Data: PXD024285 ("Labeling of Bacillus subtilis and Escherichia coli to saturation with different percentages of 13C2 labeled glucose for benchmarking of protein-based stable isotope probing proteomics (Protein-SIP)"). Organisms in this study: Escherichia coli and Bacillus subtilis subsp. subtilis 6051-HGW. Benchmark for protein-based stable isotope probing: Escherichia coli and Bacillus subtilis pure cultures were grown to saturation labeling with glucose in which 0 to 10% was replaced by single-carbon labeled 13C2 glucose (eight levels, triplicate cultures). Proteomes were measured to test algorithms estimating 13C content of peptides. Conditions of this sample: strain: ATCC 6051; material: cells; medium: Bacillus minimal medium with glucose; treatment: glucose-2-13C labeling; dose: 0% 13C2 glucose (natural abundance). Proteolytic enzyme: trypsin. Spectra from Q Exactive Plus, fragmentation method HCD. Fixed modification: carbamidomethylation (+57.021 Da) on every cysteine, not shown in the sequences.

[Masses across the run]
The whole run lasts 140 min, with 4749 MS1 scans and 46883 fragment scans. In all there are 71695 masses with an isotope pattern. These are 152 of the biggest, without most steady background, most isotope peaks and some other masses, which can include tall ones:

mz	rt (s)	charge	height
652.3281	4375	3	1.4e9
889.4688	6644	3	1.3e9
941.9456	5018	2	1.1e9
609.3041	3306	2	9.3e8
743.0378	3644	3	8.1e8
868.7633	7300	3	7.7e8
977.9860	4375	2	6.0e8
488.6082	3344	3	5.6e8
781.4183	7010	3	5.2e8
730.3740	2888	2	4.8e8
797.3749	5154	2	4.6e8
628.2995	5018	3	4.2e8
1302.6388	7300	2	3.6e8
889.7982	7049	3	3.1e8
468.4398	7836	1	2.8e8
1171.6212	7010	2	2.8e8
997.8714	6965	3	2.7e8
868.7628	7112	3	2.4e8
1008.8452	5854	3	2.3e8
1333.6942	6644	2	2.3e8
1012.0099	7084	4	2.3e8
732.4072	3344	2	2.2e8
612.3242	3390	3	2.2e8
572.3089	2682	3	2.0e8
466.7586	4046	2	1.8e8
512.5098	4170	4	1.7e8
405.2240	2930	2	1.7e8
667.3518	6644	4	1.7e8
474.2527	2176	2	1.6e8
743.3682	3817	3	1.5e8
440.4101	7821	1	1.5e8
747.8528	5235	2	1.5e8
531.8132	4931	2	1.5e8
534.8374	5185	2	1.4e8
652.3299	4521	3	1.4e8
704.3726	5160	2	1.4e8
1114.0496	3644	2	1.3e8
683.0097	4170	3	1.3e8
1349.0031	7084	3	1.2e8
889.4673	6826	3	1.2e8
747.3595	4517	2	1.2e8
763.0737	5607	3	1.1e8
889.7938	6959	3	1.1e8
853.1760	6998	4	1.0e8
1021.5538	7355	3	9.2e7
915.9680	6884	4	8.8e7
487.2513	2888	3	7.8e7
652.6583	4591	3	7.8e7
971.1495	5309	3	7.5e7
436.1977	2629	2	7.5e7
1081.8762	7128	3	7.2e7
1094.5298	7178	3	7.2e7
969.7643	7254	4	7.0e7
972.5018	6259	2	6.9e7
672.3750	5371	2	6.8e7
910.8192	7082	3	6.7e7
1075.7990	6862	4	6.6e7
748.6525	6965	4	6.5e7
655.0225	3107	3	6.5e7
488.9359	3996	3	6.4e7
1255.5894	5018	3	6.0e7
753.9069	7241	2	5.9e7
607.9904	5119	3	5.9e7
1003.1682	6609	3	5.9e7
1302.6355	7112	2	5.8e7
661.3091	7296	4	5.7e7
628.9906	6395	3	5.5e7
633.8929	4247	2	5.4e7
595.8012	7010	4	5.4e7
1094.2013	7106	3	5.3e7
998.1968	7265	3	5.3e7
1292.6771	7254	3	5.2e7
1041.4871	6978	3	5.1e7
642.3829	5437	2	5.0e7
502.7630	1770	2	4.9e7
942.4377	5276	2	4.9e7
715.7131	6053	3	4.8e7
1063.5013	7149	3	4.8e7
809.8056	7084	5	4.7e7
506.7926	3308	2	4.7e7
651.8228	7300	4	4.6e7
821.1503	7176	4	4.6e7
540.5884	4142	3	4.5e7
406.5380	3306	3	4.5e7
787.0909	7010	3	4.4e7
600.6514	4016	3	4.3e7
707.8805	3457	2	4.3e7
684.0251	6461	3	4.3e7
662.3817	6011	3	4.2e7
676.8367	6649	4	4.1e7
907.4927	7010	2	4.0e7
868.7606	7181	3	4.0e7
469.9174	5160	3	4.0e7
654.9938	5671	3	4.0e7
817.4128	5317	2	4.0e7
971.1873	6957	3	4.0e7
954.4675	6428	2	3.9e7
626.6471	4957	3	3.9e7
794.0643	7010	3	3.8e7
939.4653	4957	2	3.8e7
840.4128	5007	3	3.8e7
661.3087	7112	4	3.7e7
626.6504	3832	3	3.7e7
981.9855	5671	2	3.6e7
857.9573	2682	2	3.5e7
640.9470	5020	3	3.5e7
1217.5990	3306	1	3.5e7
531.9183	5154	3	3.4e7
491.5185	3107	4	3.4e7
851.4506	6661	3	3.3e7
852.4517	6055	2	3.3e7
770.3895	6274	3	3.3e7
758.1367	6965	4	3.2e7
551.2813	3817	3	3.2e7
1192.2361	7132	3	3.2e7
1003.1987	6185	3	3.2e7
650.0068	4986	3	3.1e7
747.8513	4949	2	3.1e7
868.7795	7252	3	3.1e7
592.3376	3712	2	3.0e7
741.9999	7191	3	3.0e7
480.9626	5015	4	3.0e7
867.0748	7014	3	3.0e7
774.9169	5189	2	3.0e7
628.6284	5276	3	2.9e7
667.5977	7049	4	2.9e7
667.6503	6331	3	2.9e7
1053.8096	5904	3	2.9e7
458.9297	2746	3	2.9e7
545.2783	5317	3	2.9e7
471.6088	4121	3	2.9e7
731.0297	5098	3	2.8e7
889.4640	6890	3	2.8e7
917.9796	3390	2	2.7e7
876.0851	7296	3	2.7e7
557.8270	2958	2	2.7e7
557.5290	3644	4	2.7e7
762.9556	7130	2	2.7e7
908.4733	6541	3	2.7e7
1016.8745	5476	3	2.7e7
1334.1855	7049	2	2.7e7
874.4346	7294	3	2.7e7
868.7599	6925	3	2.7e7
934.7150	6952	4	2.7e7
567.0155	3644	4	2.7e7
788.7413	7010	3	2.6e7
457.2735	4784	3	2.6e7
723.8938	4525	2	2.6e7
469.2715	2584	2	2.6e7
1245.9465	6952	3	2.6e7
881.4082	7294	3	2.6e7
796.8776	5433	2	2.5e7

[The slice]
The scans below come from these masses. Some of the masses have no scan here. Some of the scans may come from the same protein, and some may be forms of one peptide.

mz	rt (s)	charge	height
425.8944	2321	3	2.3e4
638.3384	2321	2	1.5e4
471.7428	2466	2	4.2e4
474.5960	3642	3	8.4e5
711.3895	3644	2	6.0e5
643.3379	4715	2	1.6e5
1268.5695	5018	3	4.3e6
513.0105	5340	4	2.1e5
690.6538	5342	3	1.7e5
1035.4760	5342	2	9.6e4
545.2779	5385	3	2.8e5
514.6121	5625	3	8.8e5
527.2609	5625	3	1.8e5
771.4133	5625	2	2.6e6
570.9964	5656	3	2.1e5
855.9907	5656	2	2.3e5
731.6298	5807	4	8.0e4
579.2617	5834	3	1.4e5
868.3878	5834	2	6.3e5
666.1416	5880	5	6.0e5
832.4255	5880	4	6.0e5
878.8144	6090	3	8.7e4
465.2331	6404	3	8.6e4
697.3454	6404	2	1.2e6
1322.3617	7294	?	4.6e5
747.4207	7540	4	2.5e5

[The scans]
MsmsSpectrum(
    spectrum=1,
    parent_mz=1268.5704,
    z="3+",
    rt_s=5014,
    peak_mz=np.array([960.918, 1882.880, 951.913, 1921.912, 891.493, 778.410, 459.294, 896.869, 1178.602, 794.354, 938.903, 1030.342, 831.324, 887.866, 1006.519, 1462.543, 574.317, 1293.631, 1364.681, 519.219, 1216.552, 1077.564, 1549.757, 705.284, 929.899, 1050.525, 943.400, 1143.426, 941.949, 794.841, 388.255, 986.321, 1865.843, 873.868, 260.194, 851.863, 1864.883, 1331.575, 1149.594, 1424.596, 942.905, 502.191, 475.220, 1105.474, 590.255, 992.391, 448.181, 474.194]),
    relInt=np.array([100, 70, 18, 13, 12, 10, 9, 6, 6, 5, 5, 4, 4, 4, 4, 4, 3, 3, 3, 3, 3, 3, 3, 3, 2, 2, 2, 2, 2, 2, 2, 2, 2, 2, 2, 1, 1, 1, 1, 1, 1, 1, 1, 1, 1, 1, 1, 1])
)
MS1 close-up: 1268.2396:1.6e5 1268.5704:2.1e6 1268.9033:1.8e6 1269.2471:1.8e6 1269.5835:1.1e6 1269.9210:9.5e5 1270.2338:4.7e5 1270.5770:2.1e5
What each peak is: none made
Top candidate: no peptide assigned

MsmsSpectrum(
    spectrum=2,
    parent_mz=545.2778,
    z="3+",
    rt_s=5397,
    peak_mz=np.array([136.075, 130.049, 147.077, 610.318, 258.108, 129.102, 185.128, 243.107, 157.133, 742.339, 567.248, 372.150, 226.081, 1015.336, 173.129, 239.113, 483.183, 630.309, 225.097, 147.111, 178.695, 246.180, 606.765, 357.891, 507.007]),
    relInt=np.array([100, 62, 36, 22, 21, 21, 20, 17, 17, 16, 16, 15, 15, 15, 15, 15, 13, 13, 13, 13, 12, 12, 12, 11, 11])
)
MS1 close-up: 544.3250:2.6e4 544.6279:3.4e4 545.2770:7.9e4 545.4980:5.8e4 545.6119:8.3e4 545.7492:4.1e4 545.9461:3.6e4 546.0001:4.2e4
What each peak is: none made
Top candidate: no peptide assigned

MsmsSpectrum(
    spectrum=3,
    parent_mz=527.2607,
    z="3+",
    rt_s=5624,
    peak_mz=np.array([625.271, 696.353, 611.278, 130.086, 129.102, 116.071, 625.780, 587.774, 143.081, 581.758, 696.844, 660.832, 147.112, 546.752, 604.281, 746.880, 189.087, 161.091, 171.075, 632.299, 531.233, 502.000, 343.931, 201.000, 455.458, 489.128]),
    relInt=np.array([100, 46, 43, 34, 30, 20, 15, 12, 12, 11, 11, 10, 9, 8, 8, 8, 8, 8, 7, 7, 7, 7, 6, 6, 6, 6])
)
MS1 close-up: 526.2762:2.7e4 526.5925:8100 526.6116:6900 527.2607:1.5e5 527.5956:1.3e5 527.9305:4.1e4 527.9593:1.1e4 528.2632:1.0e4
What each peak is: 129.102: y1-H2O | 130.086: y1-NH3 | 147.112: y1 | 161.091: a2 | 171.075: b2-H2O | 189.087: b2 | 604.281: y10(2+) | 660.832: y11(2+) | 696.353: y12(2+) | 746.880: y13(2+)
Top candidate: STALYAQAIYELAK and a calcium ion in place of two protons (+37.947 Da), position not fixed by the fragments (about even, 40%)
Source protein: Putative dipeptidase YtjP (ytjP, O34944), if the peptide is right

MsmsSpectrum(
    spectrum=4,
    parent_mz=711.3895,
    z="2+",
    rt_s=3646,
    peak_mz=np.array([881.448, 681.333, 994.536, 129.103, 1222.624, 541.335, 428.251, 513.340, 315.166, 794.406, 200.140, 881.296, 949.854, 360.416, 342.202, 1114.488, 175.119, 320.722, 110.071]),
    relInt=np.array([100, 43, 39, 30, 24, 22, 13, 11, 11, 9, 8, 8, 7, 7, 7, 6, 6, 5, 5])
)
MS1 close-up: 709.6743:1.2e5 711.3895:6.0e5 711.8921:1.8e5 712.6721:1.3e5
What each peak is: 175.119: y1 | 200.140: b2 | 315.166: b3 | 342.202: internal DLI | 428.251: b4 | 513.340: a5 | 541.335: b5 | 681.333: y7 | 794.406: y8 | 881.448: y9 | 994.536: y10
Top candidate: KADLISIGGGTYAR (almost certain, 99%)
Source protein: Putative dipeptidase YtjP (ytjP, O34944)

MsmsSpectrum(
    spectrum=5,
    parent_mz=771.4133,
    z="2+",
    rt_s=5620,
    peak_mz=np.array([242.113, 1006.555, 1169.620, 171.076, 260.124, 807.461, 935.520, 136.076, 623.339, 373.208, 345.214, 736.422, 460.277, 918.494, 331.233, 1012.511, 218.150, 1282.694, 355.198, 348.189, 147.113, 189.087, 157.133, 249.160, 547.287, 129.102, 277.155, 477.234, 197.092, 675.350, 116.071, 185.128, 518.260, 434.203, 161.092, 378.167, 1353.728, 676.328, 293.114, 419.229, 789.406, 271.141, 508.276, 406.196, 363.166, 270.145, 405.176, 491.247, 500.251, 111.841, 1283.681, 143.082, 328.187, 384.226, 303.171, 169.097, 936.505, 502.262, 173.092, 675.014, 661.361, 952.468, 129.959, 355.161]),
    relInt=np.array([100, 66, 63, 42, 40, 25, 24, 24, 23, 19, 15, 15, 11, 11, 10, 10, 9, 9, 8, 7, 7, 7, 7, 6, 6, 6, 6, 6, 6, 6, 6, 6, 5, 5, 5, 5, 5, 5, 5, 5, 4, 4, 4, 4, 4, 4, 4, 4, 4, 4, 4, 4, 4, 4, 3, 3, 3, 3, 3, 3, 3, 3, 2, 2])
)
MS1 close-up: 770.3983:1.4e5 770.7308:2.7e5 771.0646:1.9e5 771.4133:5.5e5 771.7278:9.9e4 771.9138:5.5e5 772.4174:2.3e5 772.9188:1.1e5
What each peak is: 129.102: y1-H2O | 136.076: Imm-Y | 147.113: y1 | 157.133: internal AL-CO | 161.092: a2 | 171.076: b2-H2O | 173.092: internal TA | 185.128: internal AL | 189.087: b2 | 218.150: y2 | 242.113: b3-H2O | 249.160: internal LY-CO | 260.124: b3 | 271.141: internal AQA | 277.155: internal LY | 293.114: internal YE | 331.233: y3 | 345.214: a4 | 348.189: internal ALY | 355.198: b4-H2O | 363.166: internal YAQ | 373.208: b4 | 384.226: internal AQAI | 406.196: internal IYE | 419.229: internal ALYA | 434.203: internal YAQA | 460.277: y4 | 477.234: internal AIYE | 518.260: b5-H2O | 623.339: y5 | 736.422: y6 | 807.461: y7 | 918.494: y8-NH3 | 935.520: y8 | 1006.555: y9 | 1169.620: y10 | 1282.694: y11
Top candidate: STALYAQAIYELAK (almost certain, 99%)
Source protein: Putative dipeptidase YtjP (ytjP, O34944)

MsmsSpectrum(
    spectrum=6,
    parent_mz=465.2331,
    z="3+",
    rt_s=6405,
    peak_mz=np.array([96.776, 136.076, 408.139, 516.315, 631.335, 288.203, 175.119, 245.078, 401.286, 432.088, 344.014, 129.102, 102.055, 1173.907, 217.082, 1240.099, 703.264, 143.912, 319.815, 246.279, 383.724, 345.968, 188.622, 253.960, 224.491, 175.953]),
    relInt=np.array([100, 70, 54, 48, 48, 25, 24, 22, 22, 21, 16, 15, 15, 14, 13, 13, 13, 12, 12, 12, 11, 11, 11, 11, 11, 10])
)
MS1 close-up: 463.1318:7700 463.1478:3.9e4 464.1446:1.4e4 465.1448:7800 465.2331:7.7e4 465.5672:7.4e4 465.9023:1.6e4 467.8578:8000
What each peak is: 102.055: Imm-E | 136.076: Imm-Y | 175.119: y1 | 217.082: a2 | 245.078: b2 | 288.203: y2 | 401.286: y3 | 408.139: b3 | 516.315: y4 | 631.335: y5
Top candidate: DEYIEIDDLLR (almost certain, 99%)
Source protein: Putative dipeptidase YtjP (ytjP, O34944)

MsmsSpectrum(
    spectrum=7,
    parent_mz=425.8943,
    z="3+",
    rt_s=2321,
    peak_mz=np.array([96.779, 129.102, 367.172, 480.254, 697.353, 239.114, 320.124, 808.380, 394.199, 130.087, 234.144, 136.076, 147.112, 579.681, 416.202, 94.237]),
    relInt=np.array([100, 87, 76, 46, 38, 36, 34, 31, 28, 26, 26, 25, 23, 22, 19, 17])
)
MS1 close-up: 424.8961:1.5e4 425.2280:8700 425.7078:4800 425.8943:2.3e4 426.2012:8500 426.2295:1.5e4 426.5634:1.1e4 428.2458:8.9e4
What each peak is: 129.102: y1-H2O | 130.087: y1-NH3 | 136.076: Imm-Y | 147.112: y1 | 239.114: b2 | 367.172: b3 | 480.254: b4 | 697.353: y6
Top candidate: THQIVTTQYGK (almost certain, 99%)
Source protein: Para-nitrobenzyl esterase (pnbA, P37967)

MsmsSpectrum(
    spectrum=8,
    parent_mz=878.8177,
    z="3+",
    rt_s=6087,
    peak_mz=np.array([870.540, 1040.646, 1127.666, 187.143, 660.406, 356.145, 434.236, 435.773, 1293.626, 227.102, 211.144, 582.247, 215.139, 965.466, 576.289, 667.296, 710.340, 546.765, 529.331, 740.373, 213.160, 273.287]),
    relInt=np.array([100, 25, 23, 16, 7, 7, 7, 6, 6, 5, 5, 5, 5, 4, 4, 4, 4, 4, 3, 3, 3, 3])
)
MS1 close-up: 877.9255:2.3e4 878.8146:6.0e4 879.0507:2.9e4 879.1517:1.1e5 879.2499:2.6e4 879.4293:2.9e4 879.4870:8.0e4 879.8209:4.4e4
What each peak is: 187.143: a2 | 211.144: internal LP | 215.139: b2 | 227.102: internal PE | 356.145: internal PEE | 434.236: y4 | 435.773: y8(2+) | 660.406: y6 | 710.340: internal PEEPEK | 870.540: y8 | 1040.646: y10
Top candidate: TLPEEPEKAIAEGAASGIPLLIGTTR (about even, 60%)
Source protein: Para-nitrobenzyl esterase (pnbA, P37967), if the peptide is right

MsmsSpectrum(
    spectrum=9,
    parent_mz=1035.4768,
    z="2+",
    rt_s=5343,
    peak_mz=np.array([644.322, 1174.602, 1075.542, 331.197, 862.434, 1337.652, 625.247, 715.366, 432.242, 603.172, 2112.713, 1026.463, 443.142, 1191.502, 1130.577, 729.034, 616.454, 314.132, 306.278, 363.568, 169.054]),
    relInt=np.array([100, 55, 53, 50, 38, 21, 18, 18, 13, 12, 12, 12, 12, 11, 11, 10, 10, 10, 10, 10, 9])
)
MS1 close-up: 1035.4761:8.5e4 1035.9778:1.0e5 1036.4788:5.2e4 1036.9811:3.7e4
What each peak is: 314.132: internal PDT | 331.197: y3 | 432.242: y4 | 443.142: b4-NH3 | 603.172: b5-NH3 | 644.322: y6 | 715.366: y7 | 862.434: y8 | 1026.463: precursor-H2O(2+) | 1075.542: y10 | 1174.602: y11 | 1191.502: b10-NH3 | 1337.652: y12
Top candidate: QSEDCLYVNVFAPDTPSK (highly likely, 90%)
Source protein: Para-nitrobenzyl esterase (pnbA, P37967)

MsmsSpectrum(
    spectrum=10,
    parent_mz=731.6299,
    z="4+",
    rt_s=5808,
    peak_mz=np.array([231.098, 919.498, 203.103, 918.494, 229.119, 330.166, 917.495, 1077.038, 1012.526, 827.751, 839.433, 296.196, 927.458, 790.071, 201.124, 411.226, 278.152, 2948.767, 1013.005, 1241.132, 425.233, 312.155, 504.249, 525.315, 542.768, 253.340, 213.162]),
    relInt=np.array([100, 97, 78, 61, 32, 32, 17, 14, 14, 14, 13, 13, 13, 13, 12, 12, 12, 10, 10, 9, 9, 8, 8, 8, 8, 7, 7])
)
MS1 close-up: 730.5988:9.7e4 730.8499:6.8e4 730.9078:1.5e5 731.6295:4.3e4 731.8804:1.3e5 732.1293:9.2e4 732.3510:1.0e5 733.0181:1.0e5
What each peak is: 201.124: internal LS | 203.103: a2 | 213.162: internal VL | 229.119: internal EV | 231.098: b2 | 278.152: y2 | 312.155: b3-H2O | 330.166: b3 | 425.233: b4-H2O | 827.751: y22(3+) | 839.433: y7 | 927.458: y16(2+) | 1012.526: y18(2+) | 1077.038: y19(2+) | 1241.132: y22(2+)
Top candidate: TEVLNTLEGLSKEEQDKGLGYIDIMK (highly likely, 90%)
Source protein: High-affinity zinc uptake system protein ZnuA (znuA, O34966)

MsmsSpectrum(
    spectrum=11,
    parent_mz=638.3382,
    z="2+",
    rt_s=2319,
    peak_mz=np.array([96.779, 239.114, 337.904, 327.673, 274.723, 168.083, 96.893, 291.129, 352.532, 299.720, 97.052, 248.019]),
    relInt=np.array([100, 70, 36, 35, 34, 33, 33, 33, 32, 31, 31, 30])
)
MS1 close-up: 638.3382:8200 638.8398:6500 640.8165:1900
What each peak is: 239.114: b2
Top candidate: THQIVTTQYGK (about even, 60%)
Source protein: Para-nitrobenzyl esterase (pnbA, P37967), if the peptide is right

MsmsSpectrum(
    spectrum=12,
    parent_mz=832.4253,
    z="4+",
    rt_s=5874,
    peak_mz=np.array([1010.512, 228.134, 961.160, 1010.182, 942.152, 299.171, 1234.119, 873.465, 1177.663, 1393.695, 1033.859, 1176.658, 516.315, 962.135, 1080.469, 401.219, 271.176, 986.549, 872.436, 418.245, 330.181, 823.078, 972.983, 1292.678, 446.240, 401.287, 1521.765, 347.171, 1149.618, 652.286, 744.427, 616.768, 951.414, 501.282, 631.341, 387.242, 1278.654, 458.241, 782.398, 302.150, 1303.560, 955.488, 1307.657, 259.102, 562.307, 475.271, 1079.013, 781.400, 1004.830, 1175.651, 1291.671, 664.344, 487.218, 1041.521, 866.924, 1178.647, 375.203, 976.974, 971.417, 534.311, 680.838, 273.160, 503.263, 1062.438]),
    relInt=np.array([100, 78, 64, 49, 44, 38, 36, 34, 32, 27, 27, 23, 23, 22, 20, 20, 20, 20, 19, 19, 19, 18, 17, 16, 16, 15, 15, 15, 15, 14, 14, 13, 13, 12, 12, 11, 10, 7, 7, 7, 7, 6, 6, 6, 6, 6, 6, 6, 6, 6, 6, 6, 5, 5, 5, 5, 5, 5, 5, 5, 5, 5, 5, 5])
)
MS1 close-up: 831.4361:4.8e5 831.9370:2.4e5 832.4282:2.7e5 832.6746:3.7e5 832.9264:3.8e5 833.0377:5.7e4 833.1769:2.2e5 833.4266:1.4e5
Relative to scan 6, the neutral mass is about 1932.99 Da heavier. The peaks in common include scan 6's y3, y4 and y5.
What each peak is: 228.134: b3 | 271.176: y2-NH3 | 299.171: b4 | 302.150: internal FGP | 375.203: internal GVAF | 401.287: y3 | 418.245: a5 | 446.240: b5 | 503.263: b6 | 516.315: y4 | 631.341: y5 | 744.427: y6 | 823.078: y21(3+) | 873.465: y7 | 942.152: y24(3+) | 961.160: y25(3+) | 972.983: y16(2+) | 986.549: y8 | 1010.182: y26(3+) | 1010.512: y26(3+) M+1 | 1033.859: y27(3+) | 1079.013: y18(2+) | 1149.618: y9 | 1234.119: y21(2+) | 1278.654: y10 | 1307.657: y22(2+) | 1393.695: y11 | 1521.765: y12
Top candidate: AGVAFGPLFPGRPDSAHQKDEYIEIDDLLR (almost certain, 99%)
Source protein: Putative dipeptidase YtjP (ytjP, O34944)

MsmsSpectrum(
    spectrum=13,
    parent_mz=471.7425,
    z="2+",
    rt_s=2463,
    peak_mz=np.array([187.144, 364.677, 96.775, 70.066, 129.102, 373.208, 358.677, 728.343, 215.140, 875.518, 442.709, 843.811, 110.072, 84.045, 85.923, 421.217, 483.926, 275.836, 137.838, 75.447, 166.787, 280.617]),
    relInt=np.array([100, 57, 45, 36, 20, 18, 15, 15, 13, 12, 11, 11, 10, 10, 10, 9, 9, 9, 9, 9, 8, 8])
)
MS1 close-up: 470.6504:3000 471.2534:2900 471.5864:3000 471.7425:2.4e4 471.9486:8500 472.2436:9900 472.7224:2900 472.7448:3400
What each peak is: 70.066: Imm-P | 84.045: Imm-E-H2O | 129.102: y1-H2O | 187.144: a2 | 215.140: b2 | 364.677: y6(2+) | 373.208: y3 | 421.217: y7(2+) | 728.343: y6
Top candidate: TLPEEPEK (highly likely, 90%)
Source protein: Para-nitrobenzyl esterase (pnbA, P37967)

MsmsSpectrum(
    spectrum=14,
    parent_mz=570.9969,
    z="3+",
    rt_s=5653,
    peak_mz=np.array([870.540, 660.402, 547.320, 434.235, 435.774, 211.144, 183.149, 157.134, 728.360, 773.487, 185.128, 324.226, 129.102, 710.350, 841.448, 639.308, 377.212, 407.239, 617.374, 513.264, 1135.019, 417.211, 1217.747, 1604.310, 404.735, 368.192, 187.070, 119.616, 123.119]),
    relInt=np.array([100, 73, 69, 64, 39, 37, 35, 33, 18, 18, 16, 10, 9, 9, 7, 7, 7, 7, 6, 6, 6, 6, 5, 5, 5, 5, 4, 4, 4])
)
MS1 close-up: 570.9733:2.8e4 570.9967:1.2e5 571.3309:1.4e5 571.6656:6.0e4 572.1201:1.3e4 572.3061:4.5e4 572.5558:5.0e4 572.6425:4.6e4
What each peak is: 157.134: a2 | 183.149: internal IP-CO | 185.128: b2 | 187.070: internal EG | 211.144: internal IP | 324.226: internal IPL | 377.212: y3 | 417.211: y4-NH3 | 434.235: y4 | 435.774: y8(2+) | 513.264: b6 | 547.320: y5 | 660.402: y6 | 710.350: b9-H2O | 728.360: b9 | 773.487: y7 | 841.448: b10 | 870.540: y8
Top candidate: AIAEGAASGIPLLIGTTR (almost certain, 99%)
Source protein: Para-nitrobenzyl esterase (pnbA, P37967)

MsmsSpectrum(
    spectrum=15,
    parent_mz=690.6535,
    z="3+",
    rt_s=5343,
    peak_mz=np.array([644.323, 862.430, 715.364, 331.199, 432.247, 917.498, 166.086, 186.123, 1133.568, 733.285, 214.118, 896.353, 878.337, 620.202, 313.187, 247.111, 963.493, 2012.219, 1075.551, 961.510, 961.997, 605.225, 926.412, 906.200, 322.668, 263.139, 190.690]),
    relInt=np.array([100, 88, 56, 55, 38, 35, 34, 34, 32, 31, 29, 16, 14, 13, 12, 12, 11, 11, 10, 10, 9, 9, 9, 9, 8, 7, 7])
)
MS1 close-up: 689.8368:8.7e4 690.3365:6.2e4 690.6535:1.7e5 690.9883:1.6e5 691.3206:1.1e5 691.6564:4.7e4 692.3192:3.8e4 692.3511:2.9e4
Same neutral mass as scan 9, at another charge and at about the same time. Recurring here: that scan's y3, y4, y6, y7, y8 and y10.
What each peak is: 186.123: internal VN-CO | 214.118: internal VN | 263.139: internal YV | 313.187: y3-H2O | 322.668: y6(2+) | 331.199: y3 | 432.247: y4 | 620.202: b5 | 644.323: y6 | 715.364: y7 | 733.285: b6 | 862.430: y8 | 878.337: b7-H2O | 896.353: b7 | 961.510: y9 | 1075.551: y10
Top candidate: QSEDCLYVNVFAPDTPSK (almost certain, 99%)
Source protein: Para-nitrobenzyl esterase (pnbA, P37967)

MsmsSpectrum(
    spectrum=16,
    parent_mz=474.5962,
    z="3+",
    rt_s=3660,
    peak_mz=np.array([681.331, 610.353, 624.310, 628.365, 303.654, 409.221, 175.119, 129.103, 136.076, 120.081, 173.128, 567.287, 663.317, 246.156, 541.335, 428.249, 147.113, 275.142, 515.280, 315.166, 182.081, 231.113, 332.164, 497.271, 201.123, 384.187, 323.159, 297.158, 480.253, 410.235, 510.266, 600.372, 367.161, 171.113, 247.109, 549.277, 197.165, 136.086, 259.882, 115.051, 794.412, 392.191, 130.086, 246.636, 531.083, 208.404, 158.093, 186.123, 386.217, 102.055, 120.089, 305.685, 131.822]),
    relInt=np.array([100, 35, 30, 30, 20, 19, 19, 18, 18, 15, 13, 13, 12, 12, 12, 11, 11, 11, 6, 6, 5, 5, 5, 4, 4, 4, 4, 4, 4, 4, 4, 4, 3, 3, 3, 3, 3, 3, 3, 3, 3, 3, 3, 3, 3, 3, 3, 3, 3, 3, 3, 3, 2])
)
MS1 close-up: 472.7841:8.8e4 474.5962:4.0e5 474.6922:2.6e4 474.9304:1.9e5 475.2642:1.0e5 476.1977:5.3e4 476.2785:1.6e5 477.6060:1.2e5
Same neutral mass as scan 4, in a different charge state and at about the same time. The peaks in common include scan 4's b3, b4, b5, y1, y7 and y8.
What each peak is: 115.051: internal GG | 136.076: Imm-Y | 158.093: y1-NH3 | 171.113: internal IG | 173.128: internal IS-CO | 175.119: y1 | 201.123: internal IS | 246.156: y2 | 246.636: y4-H2O(2+) | 275.142: y5-H2O(2+) | 297.158: b3-H2O | 303.654: y6-H2O(2+) | 305.685: b6-H2O(2+) | 315.166: b3 | 332.164: y7-H2O(2+) | 392.191: y3-NH3 | 409.221: y3 | 410.235: b4-H2O | 428.249: b4 | 510.266: y4 | 541.335: b5 | 549.277: y5-H2O | 567.287: y5 | 600.372: a6 | 610.353: b6-H2O | 624.310: y6 | 628.365: b6 | 663.317: y7-H2O | 681.331: y7 | 794.412: y8
Top candidate: KADLISIGGGTYAR (almost certain, 99%)
Source protein: Putative dipeptidase YtjP (ytjP, O34944)

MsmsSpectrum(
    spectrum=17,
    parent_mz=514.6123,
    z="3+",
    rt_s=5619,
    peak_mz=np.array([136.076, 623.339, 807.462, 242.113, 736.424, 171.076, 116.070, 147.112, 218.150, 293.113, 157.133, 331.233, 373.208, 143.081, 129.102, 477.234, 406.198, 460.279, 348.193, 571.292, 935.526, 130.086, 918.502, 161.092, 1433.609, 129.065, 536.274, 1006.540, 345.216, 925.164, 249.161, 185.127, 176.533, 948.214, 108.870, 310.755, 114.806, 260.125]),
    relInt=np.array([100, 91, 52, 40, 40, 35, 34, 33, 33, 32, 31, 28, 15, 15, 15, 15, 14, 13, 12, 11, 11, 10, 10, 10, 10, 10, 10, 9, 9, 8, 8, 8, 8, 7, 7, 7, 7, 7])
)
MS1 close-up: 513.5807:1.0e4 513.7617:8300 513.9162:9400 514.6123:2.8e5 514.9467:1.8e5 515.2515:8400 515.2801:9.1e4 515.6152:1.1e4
Same neutral mass as scan 5, at another charge and at about the same time. The peaks in common include scan 5's y1, y2, y3, y4, y5, y6, y7 and y8.
What each peak is: 129.102: y1-H2O | 130.086: y1-NH3 | 136.076: Imm-Y | 147.112: y1 | 157.133: internal AL-CO | 161.092: a2 | 171.076: b2-H2O | 185.127: internal AL | 218.150: y2 | 242.113: b3-H2O | 260.125: b3 | 293.113: internal YE | 331.233: y3 | 345.216: a4 | 348.193: internal ALY | 373.208: b4 | 406.198: internal IYE | 460.279: y4 | 477.234: internal AIYE | 536.274: b5 | 623.339: y5 | 736.424: y6 | 807.462: y7 | 918.502: y8-NH3 | 935.526: y8
Top candidate: STALYAQAIYELAK (almost certain, 99%)
Source protein: Putative dipeptidase YtjP (ytjP, O34944)

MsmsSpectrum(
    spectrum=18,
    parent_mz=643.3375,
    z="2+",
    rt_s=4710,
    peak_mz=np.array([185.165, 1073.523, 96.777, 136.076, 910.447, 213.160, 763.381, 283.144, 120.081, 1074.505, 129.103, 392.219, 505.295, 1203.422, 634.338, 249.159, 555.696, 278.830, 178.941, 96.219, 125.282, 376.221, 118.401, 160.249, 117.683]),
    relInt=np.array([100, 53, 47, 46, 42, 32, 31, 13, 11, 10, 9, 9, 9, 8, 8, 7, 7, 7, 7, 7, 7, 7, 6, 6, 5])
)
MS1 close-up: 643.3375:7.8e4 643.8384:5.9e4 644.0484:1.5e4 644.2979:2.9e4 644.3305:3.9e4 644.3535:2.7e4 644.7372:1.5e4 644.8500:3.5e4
What each peak is: 120.081: Imm-F | 129.103: y1-H2O | 136.076: Imm-Y | 185.165: a2 | 213.160: b2 | 376.221: b3 | 392.219: y4 | 505.295: y5 | 634.338: y6 | 763.381: y7 | 910.447: y8 | 1073.523: y9
Top candidate: VIYFEEIASSK (almost certain, 99%)
Source protein: High-affinity zinc uptake system protein ZnuA (znuA, O34966)

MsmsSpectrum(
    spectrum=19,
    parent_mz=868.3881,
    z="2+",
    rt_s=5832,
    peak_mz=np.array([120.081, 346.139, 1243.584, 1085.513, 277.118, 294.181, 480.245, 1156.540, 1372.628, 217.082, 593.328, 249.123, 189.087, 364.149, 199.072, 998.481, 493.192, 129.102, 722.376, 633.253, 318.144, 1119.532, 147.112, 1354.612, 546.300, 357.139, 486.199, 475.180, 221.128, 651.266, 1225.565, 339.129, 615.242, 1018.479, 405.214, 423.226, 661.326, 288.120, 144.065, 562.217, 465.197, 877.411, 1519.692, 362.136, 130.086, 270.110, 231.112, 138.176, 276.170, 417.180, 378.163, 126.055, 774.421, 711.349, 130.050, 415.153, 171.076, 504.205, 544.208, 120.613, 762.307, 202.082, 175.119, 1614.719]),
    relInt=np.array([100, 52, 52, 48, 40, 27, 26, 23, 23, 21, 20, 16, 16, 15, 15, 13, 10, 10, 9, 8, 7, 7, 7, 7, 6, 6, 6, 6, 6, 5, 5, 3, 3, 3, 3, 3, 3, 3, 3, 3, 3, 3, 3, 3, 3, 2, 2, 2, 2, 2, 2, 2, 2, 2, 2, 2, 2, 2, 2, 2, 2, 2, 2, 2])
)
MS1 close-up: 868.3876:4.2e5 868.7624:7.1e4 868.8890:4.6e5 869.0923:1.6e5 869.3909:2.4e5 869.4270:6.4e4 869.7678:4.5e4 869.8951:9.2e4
What each peak is: 120.081: Imm-F | 129.102: y1-H2O | 130.086: y1-NH3 | 147.112: y1 | 189.087: a2 | 199.072: b2-H2O | 217.082: b2 | 221.128: internal TF-CO | 231.112: internal TF-H2O | 249.123: internal TF | 276.170: y2-H2O | 277.118: internal FE | 294.181: y2 | 346.139: b3-H2O | 364.149: b3 | 378.163: internal TFE | 405.214: y3-H2O | 423.226: y3 | 465.197: a4 | 475.180: b4-H2O | 480.245: y4 | 493.192: b4 | 562.217: b5-H2O | 593.328: y5 | 633.253: b6-H2O | 651.266: b6 | 722.376: y6 | 998.481: y8 | 1085.513: y9 | 1156.540: y10 | 1225.565: y11-H2O | 1243.584: y11 | 1354.612: y12-H2O | 1372.628: y12 | 1519.692: y13
Top candidate: DTFESASEFELGEFK (almost certain, 99%)
Source protein: Putative dipeptidase YtjP (ytjP, O34944)
Apparently also in the isolation window: ATDLQSIQDEISALTDEIDGISNR, 3+, precursor 868.76. Ions: 175.119: y1 | 288.120: b3 | 546.300: y5 | 661.326: y6 | 1018.479: y9 | 1119.532: y10

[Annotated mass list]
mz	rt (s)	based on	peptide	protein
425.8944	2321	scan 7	THQIVTTQYGK	pnbA
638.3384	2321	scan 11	THQIVTTQYGK (uncertain)	pnbA, if the peptide is right
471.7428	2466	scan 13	TLPEEPEK	pnbA
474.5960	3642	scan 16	KADLISIGGGTYAR	ytjP
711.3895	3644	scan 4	KADLISIGGGTYAR	ytjP
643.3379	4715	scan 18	VIYFEEIASSK	znuA
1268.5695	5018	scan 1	not assigned	-
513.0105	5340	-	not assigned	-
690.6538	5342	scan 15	QSEDCLYVNVFAPDTPSK	pnbA
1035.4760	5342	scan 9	QSEDCLYVNVFAPDTPSK	pnbA
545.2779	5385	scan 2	not assigned	-
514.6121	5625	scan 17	STALYAQAIYELAK	ytjP
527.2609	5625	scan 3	STALYAQAIYELAK and a calcium ion in place of two protons (+37.947 Da), position not fixed by the fragments (only a guess)	ytjP, if the peptide is right
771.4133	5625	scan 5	STALYAQAIYELAK	ytjP
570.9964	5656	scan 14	AIAEGAASGIPLLIGTTR	pnbA
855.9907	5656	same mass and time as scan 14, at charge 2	AIAEGAASGIPLLIGTTR	pnbA
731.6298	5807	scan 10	TEVLNTLEGLSKEEQDKGLGYIDIMK	znuA
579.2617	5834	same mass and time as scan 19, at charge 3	DTFESASEFELGEFK	ytjP
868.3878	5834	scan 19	DTFESASEFELGEFK	ytjP
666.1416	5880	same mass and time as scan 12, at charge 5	AGVAFGPLFPGRPDSAHQKDEYIEIDDLLR	ytjP
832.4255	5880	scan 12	AGVAFGPLFPGRPDSAHQKDEYIEIDDLLR	ytjP
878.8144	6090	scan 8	TLPEEPEKAIAEGAASGIPLLIGTTR (uncertain)	pnbA, if the peptide is right
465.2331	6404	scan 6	DEYIEIDDLLR	ytjP
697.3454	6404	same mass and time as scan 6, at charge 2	DEYIEIDDLLR	ytjP
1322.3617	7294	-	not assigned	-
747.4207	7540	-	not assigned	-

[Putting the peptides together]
- Scans 4, 5, 6, 12, 16, 17 and 19: 5 peptides of Putative dipeptidase YtjP (ytjP, O34944). These scans cover residues 361-375, 403-416 and 420-463 of its 463 residues. Scan 3 may belong here too.
- Scans 7, 9, 13, 14 and 15: 4 peptides of Para-nitrobenzyl esterase (pnbA, P37967). These scans cover residues 2-12, 78-95 and 283-308 of its 489 residues. Scans 8 and 11 may belong here too.
- Scans 10 and 18: 2 peptides of High-affinity zinc uptake system protein ZnuA (znuA, O34966). These scans cover residues 257-267 and 280-305 of its 319 residues.